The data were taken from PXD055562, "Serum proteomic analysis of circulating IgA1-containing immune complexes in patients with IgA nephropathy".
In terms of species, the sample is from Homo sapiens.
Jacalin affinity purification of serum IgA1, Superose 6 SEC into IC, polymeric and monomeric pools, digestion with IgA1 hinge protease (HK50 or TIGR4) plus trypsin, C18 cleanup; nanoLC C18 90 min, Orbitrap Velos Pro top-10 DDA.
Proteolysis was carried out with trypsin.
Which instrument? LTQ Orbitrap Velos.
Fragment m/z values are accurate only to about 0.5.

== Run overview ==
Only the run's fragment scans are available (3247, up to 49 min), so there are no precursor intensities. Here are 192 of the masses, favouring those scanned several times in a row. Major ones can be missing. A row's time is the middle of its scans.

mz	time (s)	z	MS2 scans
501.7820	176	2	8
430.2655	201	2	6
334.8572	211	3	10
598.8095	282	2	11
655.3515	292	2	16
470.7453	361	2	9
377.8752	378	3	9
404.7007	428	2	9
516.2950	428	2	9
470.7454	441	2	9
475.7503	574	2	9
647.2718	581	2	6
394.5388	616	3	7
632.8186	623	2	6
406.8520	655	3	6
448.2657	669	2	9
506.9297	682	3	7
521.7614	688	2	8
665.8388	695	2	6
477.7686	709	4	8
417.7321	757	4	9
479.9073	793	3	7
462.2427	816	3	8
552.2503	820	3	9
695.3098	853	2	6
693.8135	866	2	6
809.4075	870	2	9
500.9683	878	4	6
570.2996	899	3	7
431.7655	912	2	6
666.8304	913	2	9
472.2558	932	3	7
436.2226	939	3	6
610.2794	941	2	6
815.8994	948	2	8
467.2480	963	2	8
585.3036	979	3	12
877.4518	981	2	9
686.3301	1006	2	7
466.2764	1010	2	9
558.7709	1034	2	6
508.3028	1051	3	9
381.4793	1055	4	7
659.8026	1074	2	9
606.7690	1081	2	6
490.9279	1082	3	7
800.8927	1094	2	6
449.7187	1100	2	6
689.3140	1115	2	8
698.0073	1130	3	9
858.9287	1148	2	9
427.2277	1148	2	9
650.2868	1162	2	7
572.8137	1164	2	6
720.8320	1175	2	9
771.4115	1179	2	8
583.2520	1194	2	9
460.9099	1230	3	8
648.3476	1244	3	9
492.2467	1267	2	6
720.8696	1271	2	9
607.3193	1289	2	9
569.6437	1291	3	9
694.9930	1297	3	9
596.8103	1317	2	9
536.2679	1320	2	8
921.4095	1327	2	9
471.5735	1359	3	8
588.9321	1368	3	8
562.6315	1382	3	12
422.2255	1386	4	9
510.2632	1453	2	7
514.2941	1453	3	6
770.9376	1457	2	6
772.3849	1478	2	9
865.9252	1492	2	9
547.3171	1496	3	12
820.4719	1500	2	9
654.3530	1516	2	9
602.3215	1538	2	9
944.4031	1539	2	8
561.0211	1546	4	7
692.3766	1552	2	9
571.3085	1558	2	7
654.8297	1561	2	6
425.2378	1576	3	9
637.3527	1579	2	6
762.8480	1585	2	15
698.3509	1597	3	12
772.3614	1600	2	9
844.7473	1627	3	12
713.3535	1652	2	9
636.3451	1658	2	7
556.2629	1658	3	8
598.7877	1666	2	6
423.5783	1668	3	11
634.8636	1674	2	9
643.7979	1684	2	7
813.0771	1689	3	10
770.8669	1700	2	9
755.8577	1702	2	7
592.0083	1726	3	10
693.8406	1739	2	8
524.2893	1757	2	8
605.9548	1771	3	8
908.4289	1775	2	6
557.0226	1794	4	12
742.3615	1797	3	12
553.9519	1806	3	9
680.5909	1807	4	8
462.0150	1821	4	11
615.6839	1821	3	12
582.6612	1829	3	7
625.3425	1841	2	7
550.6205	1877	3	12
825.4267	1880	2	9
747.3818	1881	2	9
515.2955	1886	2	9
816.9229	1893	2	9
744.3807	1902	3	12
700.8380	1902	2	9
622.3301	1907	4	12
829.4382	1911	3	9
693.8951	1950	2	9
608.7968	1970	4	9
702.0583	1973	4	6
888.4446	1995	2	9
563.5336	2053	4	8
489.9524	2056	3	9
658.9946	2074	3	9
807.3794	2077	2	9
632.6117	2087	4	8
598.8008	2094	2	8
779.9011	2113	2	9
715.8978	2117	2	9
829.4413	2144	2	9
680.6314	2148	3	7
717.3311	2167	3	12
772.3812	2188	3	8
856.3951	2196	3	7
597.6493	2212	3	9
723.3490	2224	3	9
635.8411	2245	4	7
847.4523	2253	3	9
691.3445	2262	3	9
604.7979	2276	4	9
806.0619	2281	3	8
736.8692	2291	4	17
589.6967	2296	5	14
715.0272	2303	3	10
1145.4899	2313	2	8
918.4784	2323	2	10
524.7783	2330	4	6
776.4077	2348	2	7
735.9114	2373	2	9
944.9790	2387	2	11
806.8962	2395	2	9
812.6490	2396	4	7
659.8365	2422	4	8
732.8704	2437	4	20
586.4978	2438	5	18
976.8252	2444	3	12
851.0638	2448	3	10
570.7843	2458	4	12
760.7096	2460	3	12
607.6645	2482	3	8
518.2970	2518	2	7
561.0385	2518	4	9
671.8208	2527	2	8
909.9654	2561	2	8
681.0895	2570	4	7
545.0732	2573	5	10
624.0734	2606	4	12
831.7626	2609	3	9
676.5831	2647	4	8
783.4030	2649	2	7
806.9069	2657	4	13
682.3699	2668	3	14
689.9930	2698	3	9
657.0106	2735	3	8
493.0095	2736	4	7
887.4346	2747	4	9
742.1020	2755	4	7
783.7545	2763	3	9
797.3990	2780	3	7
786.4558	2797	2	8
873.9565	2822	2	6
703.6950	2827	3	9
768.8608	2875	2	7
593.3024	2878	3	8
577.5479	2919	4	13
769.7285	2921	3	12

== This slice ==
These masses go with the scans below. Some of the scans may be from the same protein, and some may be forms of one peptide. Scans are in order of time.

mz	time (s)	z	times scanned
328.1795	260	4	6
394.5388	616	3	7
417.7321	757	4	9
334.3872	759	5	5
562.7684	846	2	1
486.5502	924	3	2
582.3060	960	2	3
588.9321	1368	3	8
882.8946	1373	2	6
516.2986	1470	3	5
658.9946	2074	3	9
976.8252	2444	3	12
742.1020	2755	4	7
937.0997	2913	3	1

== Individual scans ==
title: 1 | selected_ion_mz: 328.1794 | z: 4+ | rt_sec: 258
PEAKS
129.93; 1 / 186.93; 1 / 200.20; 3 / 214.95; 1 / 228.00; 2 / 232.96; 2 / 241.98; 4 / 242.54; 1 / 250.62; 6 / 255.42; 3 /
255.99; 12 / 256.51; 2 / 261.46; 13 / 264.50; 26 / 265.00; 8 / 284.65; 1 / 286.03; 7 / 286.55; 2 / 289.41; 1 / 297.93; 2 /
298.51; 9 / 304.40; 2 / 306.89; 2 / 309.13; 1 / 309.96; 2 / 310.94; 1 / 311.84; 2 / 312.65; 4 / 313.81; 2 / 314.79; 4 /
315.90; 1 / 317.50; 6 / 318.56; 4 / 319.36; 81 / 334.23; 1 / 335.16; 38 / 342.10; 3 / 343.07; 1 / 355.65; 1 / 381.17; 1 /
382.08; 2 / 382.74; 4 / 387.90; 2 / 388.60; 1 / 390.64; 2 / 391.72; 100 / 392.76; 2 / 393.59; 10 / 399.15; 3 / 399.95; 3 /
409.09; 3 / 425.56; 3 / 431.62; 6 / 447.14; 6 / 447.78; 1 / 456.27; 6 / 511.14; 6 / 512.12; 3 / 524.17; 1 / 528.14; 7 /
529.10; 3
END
Possible identities: {"LNNGEITQHRK": "90%"}
Source protein: C4b-binding protein alpha chain (C4BPA, P04003)
Marked peaks: y_6 3+ = 261.46 | b_5 2+ = 264.50 | y_5 2+ = 335.16 | b_3 = 342.10 | y_6 2+ = 391.72 | b_4 = 399.15 | y_7 2+ = 456.27 | b_5 = 528.14 | b_5 iso1 = 529.10

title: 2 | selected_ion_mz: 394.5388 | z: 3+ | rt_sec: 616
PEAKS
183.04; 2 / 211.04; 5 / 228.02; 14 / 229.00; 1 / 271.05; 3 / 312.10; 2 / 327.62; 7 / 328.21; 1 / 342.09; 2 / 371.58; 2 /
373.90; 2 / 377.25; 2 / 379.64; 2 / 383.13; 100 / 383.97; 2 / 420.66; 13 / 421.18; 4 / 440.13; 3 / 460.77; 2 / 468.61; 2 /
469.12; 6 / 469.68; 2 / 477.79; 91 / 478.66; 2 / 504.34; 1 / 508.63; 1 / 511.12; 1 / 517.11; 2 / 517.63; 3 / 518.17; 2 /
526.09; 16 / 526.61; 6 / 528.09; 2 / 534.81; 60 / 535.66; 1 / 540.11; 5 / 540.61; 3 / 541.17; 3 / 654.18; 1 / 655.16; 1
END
Relative to scan 1, the neutral mass is about 128.09 Da lighter. Recurring here: scan 1's b_5. Moved by the same mass, divided by the ion's charge: that scan's y_5 2+ to 271.05 (y_4 2+ here), y_6 2+ to 327.62 (y_5 2+ here).
Possible identities: {"LNNGEITQHR": "99%"}
Source protein: C4b-binding protein alpha chain (C4BPA, P04003)
Marked peaks: b_2-NH3 = 211.04 | b_2 = 228.02 | y_4 2+ = 271.05 | y_5 2+ = 327.62 | y_6-H2O 2+ = 383.13 | y_7 2+ = 420.66 | y_3 = 440.13 | y_8 2+ = 477.79 | y_9-NH3 2+ or y_9-H2O 2+ = 526.09 | b_5 = 528.09 | y_9 2+ = 534.81

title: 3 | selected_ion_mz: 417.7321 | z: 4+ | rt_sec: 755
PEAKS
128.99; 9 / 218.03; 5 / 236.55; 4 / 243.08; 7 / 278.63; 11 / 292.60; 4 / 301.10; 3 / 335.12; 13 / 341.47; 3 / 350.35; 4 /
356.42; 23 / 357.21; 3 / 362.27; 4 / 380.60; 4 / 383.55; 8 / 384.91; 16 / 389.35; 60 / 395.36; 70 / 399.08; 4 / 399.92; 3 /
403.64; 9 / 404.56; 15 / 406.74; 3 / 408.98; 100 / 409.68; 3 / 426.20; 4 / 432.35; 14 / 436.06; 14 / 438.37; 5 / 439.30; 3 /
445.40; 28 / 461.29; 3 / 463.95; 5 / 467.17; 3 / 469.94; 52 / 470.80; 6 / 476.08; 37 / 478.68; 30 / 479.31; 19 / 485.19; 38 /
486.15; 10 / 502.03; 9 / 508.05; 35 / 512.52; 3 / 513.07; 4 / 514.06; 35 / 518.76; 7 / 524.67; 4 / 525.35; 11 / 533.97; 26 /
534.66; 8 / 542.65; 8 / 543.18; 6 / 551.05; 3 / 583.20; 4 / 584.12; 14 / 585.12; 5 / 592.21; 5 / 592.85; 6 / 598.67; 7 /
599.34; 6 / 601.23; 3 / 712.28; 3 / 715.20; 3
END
Possible identities: {"GGKIEVQLKNEHTSK": "99%"}
Source protein: Vitamin K-dependent protein S (PROS1, P07225)
Marked peaks: y_1-H2O = 128.99 | y_3 = 335.12 | y_10 3+ = 395.36 | b_12 3+ = 445.40 | b_5-H2O = 467.17 | y_12 3+ = 476.08 | y_8 2+ = 478.68 | b_5 = 485.19 | b_5 iso1 = 486.15 | b_14 3+ = 508.05 | b_10-H2O 2+ = 525.35 | b_6 or y_5-NH3 = 584.12 | y_5 = 601.23 | b_7 = 712.28 | y_6 = 715.20

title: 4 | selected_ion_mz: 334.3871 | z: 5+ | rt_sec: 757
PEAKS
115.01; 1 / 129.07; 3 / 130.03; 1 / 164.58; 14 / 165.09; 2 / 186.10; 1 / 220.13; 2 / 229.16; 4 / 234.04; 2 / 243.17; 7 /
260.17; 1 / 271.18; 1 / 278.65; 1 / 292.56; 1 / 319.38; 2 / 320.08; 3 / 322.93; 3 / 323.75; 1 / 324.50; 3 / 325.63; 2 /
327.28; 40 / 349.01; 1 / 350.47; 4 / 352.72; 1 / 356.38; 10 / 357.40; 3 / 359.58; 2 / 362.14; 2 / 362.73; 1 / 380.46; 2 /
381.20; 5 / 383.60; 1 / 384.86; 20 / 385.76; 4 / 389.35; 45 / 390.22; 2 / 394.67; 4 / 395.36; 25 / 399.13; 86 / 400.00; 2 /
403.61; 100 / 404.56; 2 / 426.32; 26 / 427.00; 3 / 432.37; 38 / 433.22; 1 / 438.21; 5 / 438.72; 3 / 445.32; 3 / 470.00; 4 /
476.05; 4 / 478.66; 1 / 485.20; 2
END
Possible identities: {"GGKIEVQLKNEHTSK": "99%"}
Source protein: Vitamin K-dependent protein S (PROS1, P07225)
Marked peaks: y_10 3+ = 395.36 | b_5 = 485.20

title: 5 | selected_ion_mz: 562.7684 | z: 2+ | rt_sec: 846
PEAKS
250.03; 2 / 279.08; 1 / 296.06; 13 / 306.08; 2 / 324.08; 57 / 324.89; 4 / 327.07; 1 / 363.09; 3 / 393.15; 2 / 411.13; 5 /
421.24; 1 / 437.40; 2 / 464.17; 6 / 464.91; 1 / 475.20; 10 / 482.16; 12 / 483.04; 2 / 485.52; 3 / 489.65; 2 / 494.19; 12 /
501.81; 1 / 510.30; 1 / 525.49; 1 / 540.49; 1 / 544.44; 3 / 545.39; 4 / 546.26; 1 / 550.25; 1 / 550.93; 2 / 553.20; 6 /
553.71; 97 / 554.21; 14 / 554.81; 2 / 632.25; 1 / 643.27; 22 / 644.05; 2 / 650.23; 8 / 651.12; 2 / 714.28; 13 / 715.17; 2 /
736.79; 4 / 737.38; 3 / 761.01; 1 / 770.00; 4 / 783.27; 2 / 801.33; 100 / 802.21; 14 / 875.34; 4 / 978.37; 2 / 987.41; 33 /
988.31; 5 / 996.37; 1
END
Possible identities: {"HWSAPAPQCK": "99%"}
Source protein: C4b-binding protein alpha chain (C4BPA, P04003)
Marked peaks: y_2 = 250.03 | a_2 = 296.06 | b_2 = 324.08 | b_3-H2O = 393.15 | b_3 = 411.13 | b_4-H2O = 464.17 | y_4 = 475.20 | b_4 = 482.16 | b_4 iso1 = 483.04 | y_9 2+ = 494.19 | precursor-H2O 2+ = 553.71 | y_6 = 643.27 | b_6 = 650.23 | b_6 iso1 = 651.12 | y_7 = 714.28 | y_7 iso1 = 715.17 | y_8-H2O = 783.27 | y_8 = 801.33 | y_8 iso1 = 802.21 | b_8 = 875.34 | b_9 = 978.37 | y_9 = 987.41 | y_9 iso1 = 988.31

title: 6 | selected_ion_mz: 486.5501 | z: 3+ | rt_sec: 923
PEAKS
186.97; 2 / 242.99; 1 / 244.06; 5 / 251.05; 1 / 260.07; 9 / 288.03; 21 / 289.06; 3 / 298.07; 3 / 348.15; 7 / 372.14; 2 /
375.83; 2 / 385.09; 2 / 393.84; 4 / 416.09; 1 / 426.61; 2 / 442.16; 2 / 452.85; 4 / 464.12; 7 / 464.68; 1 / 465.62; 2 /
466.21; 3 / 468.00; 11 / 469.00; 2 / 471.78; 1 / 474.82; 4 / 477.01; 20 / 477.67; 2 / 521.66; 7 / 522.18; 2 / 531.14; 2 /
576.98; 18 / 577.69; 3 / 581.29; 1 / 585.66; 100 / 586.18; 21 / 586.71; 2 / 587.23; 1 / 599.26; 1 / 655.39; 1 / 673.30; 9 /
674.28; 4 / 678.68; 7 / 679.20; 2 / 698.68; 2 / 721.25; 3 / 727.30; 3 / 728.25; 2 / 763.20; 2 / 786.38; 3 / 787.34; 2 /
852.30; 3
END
Possible identities: {"TWQDCEYKDAAK": "99%"}
Source protein: Kininogen-1 (KNG1, P01042)
Marked peaks: a_2 = 260.07 | b_2 = 288.03 | y_9 2+ = 521.66 | y_10-H2O 2+ or b_9-NH3 2+ = 576.98 | y_10 2+ = 586.18

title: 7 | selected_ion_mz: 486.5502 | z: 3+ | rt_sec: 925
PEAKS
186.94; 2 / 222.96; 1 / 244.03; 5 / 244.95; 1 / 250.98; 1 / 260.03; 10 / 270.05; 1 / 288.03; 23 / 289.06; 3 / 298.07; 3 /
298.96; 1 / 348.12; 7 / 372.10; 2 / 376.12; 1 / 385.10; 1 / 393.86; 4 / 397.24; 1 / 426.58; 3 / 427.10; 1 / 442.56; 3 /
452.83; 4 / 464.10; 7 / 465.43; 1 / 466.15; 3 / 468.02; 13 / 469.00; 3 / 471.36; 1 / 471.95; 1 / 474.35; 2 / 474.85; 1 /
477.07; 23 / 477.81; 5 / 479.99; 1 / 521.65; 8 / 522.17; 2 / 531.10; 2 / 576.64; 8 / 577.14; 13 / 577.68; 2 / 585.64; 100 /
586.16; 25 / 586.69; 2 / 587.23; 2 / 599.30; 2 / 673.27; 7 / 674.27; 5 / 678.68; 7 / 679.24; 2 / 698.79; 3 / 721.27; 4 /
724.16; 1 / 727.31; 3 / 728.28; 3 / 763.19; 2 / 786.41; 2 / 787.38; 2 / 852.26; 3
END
Same precursor as scan 6 and at about the same time. Recurring here: scan 6's b_2, y_9 2+ and y_10 2+.
Possible identities: {"TWQDCEYKDAAK": "99%"}
Source protein: Kininogen-1 (KNG1, P01042)
Marked peaks: a_2 = 260.03 | b_2 = 288.03 | y_9 2+ = 521.65 | b_4 = 531.10 | y_10 2+ = 586.16

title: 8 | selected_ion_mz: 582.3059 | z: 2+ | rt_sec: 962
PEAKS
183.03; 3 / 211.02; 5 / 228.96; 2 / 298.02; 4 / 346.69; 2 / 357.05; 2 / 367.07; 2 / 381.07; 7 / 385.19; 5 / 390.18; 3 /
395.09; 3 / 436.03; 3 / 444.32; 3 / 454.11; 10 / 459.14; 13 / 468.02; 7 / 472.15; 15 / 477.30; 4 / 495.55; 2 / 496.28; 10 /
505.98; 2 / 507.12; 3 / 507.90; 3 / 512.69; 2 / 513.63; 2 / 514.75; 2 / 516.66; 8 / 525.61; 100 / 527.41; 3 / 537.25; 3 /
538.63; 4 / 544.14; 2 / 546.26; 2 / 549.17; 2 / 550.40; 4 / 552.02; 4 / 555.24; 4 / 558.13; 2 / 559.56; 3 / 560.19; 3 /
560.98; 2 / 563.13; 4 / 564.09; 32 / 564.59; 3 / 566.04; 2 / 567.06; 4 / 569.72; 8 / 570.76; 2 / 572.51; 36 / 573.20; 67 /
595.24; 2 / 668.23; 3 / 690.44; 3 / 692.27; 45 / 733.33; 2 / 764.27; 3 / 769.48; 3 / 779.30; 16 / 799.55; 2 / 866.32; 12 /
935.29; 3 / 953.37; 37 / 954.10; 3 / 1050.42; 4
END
Possible identities: {"EEAAYQLALR": "30%", "none of these": "70%"}
Source protein: Kelch-like protein 21 (KLHL21, Q9UJP4), if the peptide is right
Marked peaks: y_4-H2O = 454.11 | y_4 = 472.15 | b_5-H2O = 546.26 | b_5 = 564.09 | precursor-H2O 2+ = 573.20 | b_6 = 692.27

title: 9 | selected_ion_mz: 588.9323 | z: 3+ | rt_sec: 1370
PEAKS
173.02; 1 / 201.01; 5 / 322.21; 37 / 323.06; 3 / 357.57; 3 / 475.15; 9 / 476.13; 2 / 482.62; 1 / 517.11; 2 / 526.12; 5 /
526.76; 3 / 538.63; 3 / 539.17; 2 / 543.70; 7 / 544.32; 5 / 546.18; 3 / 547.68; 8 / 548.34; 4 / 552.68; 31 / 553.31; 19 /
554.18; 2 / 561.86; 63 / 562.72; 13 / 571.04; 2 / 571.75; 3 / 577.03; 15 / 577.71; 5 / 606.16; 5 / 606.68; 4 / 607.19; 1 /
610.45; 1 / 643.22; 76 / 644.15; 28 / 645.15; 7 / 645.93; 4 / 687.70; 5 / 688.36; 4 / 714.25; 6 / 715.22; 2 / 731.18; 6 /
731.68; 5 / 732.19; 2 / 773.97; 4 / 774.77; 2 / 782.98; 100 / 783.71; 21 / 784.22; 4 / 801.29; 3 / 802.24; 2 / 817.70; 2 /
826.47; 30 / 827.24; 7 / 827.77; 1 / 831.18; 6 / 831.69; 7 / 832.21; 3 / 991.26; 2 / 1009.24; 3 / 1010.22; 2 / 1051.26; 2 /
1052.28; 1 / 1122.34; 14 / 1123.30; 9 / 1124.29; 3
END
Relative to scan 5, this peptide measures about 640.25 Da heavier. Recurring here: scan 5's y_4, y_6, y_7 and y_8. Shifted by that mass: scan 5's b_3 to 1051.26 (b_9 here), b_4 to 1122.34 (b_10 here).
Possible identities: {"LSCSYSHWSAPAPQCK": "99%"}
Source protein: C4b-binding protein alpha chain (C4BPA, P04003)
Marked peaks: b_2 = 201.01 | y_6 2+ = 322.21 | y_7 2+ = 357.57 | y_4 = 475.15 | y_4 iso1 = 476.13 | y_5 = 546.18 | b_10-H2O 2+ = 552.68 | b_10 2+ = 561.86 | y_11 2+ = 606.16 | y_6 = 643.22 | y_6 iso1 = 644.15 | y_12 2+ = 687.70 | y_7 = 714.25 | y_7 iso1 = 715.22 | y_13 2+ = 731.18 | y_14 2+ = 782.98 | y_8 = 801.29 | y_8 iso1 = 802.24 | y_15 2+ = 826.47 | b_9 = 1051.26 | b_9 iso1 = 1052.28 | b_10 = 1122.34 | b_10 iso1 = 1123.30

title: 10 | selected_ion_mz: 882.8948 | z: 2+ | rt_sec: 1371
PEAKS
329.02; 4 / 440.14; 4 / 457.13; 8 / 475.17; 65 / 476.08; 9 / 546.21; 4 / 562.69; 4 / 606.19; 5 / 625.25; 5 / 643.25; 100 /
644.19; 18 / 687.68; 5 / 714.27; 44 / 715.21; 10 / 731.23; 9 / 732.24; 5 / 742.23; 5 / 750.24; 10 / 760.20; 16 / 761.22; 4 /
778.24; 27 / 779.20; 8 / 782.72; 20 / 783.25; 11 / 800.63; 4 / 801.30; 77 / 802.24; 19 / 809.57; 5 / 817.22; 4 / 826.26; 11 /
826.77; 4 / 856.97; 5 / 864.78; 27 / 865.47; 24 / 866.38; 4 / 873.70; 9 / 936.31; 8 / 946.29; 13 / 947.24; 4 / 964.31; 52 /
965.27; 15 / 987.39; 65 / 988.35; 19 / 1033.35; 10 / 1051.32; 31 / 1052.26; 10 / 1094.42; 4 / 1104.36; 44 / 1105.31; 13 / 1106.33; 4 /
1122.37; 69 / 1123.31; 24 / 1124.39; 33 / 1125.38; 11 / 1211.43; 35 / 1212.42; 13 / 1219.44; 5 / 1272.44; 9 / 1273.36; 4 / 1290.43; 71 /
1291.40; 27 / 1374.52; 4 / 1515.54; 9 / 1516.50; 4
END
Same neutral mass as scan 9, at another charge and at about the same time. Shared peaks include scan 9's y_6, y_7, y_8, y_11 2+, y_12 2+, y_13 2+, y_14 2+ and y_15 2+.
Possible identities: {"LSCSYSHWSAPAPQCK": "99%"}
Source protein: C4b-binding protein alpha chain (C4BPA, P04003)
Marked peaks: y_4-H2O = 457.13 | y_4 = 475.17 | y_4 iso1 = 476.08 | y_5 = 546.21 | y_10 2+ = 562.69 | y_11 2+ = 606.19 | y_6-H2O = 625.25 | y_6 = 643.25 | y_6 iso1 = 644.19 | y_12 2+ = 687.68 | y_7 = 714.27 | y_7 iso1 = 715.21 | y_13 2+ = 731.23 | a_7 = 750.24 | b_7-H2O = 760.20 | b_7 = 778.24 | b_7 iso1 = 779.20 | y_14 2+ = 782.72 | y_8 = 801.30 | y_8 iso1 = 802.24 | y_15-H2O 2+ = 817.22 | y_15 2+ = 826.26 | precursor-H2O 2+ = 873.70 | a_8 = 936.31 | b_8-H2O = 946.29 | b_8-H2O iso1 = 947.24 | b_8 = 964.31 | b_8 iso1 = 965.27 | y_9 = 987.39 | y_9 iso1 = 988.35 | b_9-H2O = 1033.35 | b_9 = 1051.32 | b_9 iso1 = 1052.26 | a_10 = 1094.42 | b_10-H2O = 1104.36 | b_10-H2O iso1 = 1105.31 | b_10 = 1122.37 | b_10 iso1 = 1123.31 | y_10 = 1124.39 | y_10 iso1 = 1125.38 | y_11 = 1211.43 | y_11 iso1 = 1212.42 | b_11 = 1219.44 | b_12-H2O = 1272.44 | b_12-H2O iso1 = 1273.36 | b_12 = 1290.43 | b_12 iso1 = 1291.40 | y_12 = 1374.52 | b_14 = 1515.54 | b_14 iso1 = 1516.50

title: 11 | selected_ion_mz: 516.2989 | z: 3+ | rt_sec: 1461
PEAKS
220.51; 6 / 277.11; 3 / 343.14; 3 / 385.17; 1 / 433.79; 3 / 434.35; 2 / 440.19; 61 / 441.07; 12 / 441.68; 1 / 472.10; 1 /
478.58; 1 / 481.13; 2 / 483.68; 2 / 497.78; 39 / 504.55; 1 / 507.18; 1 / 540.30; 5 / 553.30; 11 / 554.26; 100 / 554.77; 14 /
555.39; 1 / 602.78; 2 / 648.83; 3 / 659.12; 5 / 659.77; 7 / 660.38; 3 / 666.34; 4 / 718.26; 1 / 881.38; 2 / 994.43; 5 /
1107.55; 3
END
Possible identities: {"ILPDTQRHVKSPR": "70%", "none of these": "30%"}
Source protein: Protocadherin alpha-C2 (PCDHAC2, Q9Y5I4), if the peptide is right
Marked peaks: y_7 2+ = 440.19 | b_5 = 540.30 | y_9 2+ = 554.77

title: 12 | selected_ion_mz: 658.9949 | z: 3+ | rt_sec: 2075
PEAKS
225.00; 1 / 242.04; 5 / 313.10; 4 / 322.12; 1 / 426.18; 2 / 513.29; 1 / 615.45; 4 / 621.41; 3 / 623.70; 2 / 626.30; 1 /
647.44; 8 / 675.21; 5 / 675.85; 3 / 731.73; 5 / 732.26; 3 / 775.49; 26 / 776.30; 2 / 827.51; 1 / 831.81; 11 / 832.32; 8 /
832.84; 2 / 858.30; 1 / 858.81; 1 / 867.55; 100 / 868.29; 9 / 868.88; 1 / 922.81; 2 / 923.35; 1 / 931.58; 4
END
Possible identities: {"IQALSLCSDQQSHLEFR": "99%"}
Source protein: Vitamin K-dependent protein S (PROS1, P07225)
Marked peaks: b_2 = 242.04 | b_3 = 313.10 | y_2 = 322.12 | b_4 = 426.18 | y_16 3+ = 621.41 | b_6 = 626.30 | y_11 2+ = 675.21 | y_12 2+ = 731.73 | y_13 2+ = 775.49 | y_14 2+ = 831.81 | y_15 2+ = 867.55 | y_16 2+ = 931.58

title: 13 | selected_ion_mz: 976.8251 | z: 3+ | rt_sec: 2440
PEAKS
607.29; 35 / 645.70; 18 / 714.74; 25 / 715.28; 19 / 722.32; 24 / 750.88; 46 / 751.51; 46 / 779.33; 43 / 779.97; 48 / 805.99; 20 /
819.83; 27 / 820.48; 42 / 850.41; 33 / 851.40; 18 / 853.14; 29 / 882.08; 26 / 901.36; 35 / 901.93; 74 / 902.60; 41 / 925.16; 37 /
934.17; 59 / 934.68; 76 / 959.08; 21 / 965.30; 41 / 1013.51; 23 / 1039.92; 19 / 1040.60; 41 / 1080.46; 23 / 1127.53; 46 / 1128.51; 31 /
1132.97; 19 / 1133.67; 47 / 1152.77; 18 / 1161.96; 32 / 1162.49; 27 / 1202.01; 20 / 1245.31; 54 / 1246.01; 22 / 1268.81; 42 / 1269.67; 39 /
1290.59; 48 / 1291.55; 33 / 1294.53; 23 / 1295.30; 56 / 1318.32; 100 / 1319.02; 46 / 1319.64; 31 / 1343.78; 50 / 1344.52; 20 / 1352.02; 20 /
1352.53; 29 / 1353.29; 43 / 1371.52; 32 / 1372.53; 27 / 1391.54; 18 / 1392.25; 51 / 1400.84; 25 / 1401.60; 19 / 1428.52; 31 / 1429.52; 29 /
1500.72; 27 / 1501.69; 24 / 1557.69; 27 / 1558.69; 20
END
Possible identities: {"KPDVSHGEMVSGFGPIYNYKDTIVFK": "99%"}
Source protein: C4b-binding protein alpha chain (C4BPA, P04003)
Marked peaks: y_5 = 607.29 | y_10 2+ = 645.70 | b_14 2+ = 714.74 | y_6 = 722.32 | y_13 2+ = 779.33 | b_16 2+ = 819.83 | y_7 or b_8 = 850.41 | y_14 2+ = 853.14 | b_17 2+ = 901.36 | y_16 2+ = 925.16 | y_25 3+ = 934.17 | y_8 = 1013.51 | b_19 2+ or y_18 2+ = 1039.92 | b_10 = 1080.46 | y_9 = 1127.53 | y_9 iso1 = 1128.51 | y_20 2+ = 1132.97 | b_21-H2O 2+ = 1152.77 | b_21 2+ = 1161.96 | y_21 2+ = 1202.01 | y_22 2+ = 1245.31 | b_23 2+ = 1268.81 | y_10 = 1290.59 | y_10 iso1 = 1291.55 | y_23 2+ = 1294.53 | b_24 2+ = 1318.32 | y_24 2+ = 1352.53 | b_13 = 1371.52 | b_13 iso1 = 1372.53 | b_25 2+ or y_25-H2O 2+ = 1391.54 | y_25 2+ = 1400.84 | b_14 = 1428.52 | b_14 iso1 = 1429.52 | y_12 = 1500.72 | y_12 iso1 = 1501.69 | y_13 = 1557.69 | y_13 iso1 = 1558.69

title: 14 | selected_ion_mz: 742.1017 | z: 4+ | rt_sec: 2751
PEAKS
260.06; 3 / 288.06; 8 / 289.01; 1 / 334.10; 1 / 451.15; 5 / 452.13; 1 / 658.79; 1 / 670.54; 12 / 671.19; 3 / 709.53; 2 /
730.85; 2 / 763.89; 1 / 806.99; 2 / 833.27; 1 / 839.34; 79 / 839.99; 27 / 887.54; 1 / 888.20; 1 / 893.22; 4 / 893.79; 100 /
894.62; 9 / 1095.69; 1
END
Possible identities: {"TWYPEVPKCEWETPEGCEQVLTGKR": "90%"}
Source protein: C4b-binding protein alpha chain (C4BPA, P04003)
Marked peaks: a_2 = 260.06 | b_2 = 288.06 | b_3 = 451.15 | b_3 iso1 = 452.13 | y_19 3+ = 730.85 | y_22 3+ = 839.34 | y_23 3+ = 893.79

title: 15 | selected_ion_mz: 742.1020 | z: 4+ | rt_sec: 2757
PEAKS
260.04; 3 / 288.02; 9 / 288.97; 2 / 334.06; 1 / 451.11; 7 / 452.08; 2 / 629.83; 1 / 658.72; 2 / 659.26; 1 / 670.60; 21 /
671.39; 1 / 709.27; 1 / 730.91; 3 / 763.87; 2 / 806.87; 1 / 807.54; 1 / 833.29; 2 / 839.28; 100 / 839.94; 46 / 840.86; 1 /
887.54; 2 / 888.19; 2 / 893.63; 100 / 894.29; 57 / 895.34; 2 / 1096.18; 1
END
The same precursor as scan 14 and at about the same time. The peaks in common include scan 14's b_3, y_19 3+, y_22 3+ and y_23 3+.
Possible identities: {"TWYPEVPKCEWETPEGCEQVLTGKR": "90%"}
Source protein: C4b-binding protein alpha chain (C4BPA, P04003)
Marked peaks: a_2 = 260.04 | b_2 or y_5 2+ = 288.02 | b_3 = 451.11 | b_3 iso1 = 452.08 | y_19 3+ = 730.91 | y_22-H2O 3+ = 833.29 | y_22 3+ = 839.28 | y_23 3+ = 893.63

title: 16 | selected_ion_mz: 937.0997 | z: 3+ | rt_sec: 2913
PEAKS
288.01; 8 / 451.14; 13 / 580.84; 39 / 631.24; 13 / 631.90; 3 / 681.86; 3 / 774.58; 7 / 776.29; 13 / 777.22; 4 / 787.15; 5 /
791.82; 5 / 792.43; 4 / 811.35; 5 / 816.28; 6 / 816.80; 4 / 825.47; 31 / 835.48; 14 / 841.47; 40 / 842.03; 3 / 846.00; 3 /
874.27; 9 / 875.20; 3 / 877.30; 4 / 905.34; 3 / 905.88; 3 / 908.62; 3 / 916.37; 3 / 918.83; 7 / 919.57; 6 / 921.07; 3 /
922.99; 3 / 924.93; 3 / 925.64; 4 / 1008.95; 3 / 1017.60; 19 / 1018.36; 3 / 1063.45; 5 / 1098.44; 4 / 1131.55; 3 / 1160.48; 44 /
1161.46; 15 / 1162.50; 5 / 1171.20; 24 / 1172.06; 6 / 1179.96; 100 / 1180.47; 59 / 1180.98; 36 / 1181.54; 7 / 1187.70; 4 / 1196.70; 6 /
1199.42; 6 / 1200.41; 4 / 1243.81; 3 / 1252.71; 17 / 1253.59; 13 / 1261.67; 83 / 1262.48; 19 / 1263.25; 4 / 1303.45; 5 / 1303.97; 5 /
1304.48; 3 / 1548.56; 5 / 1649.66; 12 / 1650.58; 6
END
Against scan 14, this peptide measures about 156.10 Da lighter. The peaks in common include scan 14's b_2 and b_3. Shifted by that mass, divided by the ion's charge: scan 14's y_23 3+ to 841.47 (y_22 3+ here).
Possible identities: {"TWYPEVPKCEWETPEGCEQVLTGK": "99%"}
Source protein: C4b-binding protein alpha chain (C4BPA, P04003)
Marked peaks: b_2 = 288.01 | b_3 = 451.14 | y_11 2+ = 580.84 | y_12 2+ = 631.24 | b_6 = 776.29 | b_6 iso1 = 777.22 | b_13-H2O 2+ = 816.28 | b_13 2+ = 825.47 | y_22-H2O 3+ = 835.48 | y_22 3+ = 841.47 | b_14 2+ = 874.27 | y_8 = 877.30 | y_16 2+ = 905.34 | y_9-H2O = 916.37 | y_18 2+ = 1017.60 | y_10 = 1063.45 | y_20 2+ = 1131.55 | y_11 = 1160.48 | y_11 iso1 = 1161.46 | y_21-H2O 2+ = 1171.20 | y_21 2+ = 1179.96 | b_20 2+ = 1196.70 | y_22-H2O 2+ or b_21 2+ = 1252.71 | y_22 2+ = 1261.67 | b_22 2+ = 1303.45 | b_12 = 1548.56 | b_13 = 1649.66 | b_13 iso1 = 1650.58

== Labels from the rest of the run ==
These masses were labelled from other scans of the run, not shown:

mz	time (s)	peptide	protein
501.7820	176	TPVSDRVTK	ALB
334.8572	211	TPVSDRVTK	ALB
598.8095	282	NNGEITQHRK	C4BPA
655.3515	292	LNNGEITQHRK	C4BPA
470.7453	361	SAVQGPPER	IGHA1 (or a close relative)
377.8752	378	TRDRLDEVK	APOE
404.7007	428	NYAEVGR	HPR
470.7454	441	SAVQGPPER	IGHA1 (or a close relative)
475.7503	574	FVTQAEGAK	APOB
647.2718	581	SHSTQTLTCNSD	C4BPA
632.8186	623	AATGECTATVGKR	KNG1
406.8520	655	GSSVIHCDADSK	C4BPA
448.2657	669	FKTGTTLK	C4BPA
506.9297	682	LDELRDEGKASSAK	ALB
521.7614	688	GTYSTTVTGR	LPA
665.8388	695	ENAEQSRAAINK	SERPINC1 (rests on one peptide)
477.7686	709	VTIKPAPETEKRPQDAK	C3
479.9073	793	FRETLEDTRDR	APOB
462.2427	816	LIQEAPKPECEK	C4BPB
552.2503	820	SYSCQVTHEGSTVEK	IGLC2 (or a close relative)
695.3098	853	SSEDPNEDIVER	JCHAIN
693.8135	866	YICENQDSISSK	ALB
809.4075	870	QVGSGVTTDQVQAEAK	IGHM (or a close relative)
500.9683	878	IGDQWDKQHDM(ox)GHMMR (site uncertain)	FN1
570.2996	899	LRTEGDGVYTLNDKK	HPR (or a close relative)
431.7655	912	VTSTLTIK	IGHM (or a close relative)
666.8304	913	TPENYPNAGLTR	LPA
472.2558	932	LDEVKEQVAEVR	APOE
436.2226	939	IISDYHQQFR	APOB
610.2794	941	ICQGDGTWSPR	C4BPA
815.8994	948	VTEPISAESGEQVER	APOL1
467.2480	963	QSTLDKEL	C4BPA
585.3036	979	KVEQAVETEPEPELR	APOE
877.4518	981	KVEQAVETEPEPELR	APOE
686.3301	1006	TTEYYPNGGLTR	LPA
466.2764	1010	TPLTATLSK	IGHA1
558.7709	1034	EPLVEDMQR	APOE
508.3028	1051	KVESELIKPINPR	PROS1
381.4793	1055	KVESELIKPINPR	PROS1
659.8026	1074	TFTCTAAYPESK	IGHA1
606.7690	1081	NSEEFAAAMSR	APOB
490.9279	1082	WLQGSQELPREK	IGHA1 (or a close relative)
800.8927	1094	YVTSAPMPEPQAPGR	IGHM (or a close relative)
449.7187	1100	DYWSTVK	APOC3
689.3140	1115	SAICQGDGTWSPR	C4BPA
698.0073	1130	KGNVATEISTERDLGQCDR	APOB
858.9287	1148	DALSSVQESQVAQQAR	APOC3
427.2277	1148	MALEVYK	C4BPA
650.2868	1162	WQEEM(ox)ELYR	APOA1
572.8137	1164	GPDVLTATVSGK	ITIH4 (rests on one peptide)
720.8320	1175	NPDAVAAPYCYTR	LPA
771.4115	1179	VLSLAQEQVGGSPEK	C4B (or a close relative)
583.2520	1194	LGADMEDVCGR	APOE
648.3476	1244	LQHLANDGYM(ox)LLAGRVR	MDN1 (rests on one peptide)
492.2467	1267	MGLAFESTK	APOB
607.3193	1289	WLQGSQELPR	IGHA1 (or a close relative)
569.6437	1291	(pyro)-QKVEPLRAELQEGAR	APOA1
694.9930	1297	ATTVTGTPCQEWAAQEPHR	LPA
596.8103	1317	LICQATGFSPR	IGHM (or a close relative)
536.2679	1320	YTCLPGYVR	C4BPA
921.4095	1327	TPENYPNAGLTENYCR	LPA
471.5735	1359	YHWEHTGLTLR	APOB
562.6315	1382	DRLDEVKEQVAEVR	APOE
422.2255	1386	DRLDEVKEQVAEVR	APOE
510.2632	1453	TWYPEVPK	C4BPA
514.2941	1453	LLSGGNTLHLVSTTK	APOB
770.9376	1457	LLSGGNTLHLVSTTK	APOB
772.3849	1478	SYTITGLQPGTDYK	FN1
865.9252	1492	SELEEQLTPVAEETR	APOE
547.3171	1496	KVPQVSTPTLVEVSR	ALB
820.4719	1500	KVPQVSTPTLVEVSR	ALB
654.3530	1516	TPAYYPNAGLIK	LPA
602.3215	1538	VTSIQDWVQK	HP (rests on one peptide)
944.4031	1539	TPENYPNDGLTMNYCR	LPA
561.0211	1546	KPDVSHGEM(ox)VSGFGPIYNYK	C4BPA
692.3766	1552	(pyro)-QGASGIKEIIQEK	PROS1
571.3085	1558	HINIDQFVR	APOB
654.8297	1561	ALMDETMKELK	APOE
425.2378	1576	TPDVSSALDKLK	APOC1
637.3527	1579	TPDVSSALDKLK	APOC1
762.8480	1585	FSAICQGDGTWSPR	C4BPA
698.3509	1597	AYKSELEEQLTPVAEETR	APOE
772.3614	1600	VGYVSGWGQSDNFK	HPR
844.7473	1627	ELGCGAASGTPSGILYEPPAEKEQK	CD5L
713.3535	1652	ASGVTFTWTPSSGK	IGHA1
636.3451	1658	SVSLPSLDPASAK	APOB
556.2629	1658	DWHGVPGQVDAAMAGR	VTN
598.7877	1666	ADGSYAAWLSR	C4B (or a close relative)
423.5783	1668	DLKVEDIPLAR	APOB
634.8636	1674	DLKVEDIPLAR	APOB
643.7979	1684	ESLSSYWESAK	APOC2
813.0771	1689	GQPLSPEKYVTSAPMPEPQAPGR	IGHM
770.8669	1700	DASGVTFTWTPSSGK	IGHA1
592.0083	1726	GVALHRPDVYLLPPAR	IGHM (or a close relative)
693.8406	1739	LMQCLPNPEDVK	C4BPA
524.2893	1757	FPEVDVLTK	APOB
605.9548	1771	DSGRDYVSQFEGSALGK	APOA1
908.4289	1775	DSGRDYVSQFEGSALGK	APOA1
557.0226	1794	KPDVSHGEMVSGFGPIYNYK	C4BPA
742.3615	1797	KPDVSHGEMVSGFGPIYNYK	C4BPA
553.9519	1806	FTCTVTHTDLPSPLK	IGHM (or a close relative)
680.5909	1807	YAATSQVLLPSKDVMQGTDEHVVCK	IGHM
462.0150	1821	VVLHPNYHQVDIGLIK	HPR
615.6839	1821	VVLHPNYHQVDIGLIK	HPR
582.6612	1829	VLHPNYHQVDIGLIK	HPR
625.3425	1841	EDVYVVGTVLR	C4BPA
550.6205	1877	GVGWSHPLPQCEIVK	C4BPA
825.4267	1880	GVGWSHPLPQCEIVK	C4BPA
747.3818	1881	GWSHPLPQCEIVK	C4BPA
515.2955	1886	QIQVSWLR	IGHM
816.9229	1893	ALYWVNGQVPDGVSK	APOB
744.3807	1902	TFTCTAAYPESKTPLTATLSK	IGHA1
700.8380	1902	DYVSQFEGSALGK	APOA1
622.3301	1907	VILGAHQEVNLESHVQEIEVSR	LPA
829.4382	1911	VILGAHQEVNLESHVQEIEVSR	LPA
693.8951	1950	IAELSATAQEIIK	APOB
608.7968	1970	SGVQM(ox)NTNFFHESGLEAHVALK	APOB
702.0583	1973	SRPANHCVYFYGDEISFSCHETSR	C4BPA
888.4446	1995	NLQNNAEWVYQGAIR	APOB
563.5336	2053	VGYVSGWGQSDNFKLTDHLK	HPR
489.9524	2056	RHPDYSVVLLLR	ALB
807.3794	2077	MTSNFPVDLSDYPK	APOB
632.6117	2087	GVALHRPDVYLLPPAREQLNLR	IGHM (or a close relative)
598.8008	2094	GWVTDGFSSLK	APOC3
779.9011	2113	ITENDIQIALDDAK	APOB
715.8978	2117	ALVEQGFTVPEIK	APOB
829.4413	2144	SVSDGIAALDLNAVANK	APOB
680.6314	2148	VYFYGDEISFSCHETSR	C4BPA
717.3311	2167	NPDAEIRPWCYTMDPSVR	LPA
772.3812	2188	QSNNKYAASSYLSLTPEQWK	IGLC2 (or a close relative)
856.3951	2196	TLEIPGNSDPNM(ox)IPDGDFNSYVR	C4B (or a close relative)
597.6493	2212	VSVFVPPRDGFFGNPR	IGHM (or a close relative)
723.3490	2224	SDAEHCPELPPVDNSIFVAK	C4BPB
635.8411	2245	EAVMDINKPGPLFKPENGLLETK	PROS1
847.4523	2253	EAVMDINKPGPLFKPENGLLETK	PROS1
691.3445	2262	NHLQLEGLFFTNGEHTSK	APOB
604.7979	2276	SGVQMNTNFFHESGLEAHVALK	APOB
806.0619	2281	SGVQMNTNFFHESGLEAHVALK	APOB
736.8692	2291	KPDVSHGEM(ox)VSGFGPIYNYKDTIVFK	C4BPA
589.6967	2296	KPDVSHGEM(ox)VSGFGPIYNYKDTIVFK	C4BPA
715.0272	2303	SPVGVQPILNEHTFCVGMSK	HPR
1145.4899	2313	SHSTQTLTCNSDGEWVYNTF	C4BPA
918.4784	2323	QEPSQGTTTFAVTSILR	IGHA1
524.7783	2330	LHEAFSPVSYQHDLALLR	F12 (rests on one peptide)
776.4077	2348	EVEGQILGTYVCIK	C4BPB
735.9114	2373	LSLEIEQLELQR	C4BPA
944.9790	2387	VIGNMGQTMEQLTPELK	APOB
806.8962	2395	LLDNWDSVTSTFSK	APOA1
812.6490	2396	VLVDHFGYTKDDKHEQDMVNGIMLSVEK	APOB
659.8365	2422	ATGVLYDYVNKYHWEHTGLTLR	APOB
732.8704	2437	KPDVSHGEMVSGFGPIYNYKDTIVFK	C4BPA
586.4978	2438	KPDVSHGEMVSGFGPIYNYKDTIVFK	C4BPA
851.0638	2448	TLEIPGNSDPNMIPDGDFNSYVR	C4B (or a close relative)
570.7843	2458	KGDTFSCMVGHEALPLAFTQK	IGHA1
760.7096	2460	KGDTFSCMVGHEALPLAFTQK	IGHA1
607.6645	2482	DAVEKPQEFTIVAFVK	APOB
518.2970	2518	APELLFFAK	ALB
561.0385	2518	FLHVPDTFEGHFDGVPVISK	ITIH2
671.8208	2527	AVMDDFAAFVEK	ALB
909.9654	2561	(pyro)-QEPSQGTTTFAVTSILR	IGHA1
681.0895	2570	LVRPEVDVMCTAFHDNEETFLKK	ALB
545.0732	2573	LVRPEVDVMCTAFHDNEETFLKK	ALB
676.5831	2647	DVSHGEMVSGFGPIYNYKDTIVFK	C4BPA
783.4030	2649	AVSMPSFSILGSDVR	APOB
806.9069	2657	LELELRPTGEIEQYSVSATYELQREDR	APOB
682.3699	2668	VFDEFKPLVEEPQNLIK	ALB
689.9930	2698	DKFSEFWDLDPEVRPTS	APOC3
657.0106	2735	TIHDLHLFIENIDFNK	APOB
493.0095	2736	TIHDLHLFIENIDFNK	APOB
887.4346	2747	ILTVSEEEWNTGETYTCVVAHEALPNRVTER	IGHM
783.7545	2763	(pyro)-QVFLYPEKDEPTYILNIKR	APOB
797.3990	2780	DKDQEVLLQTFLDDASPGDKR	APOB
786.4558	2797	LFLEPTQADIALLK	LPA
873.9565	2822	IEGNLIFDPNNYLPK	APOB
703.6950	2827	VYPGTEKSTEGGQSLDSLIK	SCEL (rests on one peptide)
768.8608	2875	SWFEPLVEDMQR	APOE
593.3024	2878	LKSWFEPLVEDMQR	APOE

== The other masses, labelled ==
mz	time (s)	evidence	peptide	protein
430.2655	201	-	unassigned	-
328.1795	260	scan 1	LNNGEITQHRK	C4BPA
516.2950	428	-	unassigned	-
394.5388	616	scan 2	LNNGEITQHR	C4BPA
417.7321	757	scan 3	GGKIEVQLKNEHTSK	PROS1
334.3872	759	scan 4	GGKIEVQLKNEHTSK	PROS1
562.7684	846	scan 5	HWSAPAPQCK	C4BPA
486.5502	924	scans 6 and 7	TWQDCEYKDAAK	KNG1
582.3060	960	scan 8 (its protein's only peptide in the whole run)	EEAAYQLALR (only a guess)	KLHL21, if the peptide is right (rests on one peptide)
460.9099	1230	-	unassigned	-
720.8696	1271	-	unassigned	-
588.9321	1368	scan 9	LSCSYSHWSAPAPQCK	C4BPA
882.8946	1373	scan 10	LSCSYSHWSAPAPQCK	C4BPA
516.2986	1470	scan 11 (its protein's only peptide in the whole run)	ILPDTQRHVKSPR (uncertain)	PCDHAC2, if the peptide is right (rests on one peptide)
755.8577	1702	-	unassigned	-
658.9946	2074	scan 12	IQALSLCSDQQSHLEFR	PROS1
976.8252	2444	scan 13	KPDVSHGEMVSGFGPIYNYKDTIVFK	C4BPA
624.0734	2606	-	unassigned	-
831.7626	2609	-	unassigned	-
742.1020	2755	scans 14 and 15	TWYPEVPKCEWETPEGCEQVLTGKR	C4BPA
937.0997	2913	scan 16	TWYPEVPKCEWETPEGCEQVLTGK	C4BPA
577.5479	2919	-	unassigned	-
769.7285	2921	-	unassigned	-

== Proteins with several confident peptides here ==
- Scans 1, 2, 5, 9, 10, 13, 14, 15 and 16: 7 peptides of C4b-binding protein alpha chain (C4BPA, P04003). These scans cover residues 241-266, 370-380, 466-481 and 530-554 of its 597 residues.
- Scans 3, 4 and 12: 2 peptides of Vitamin K-dependent protein S (PROS1, P07225). These scans cover residues 356-370 and 562-578 of its 676 residues.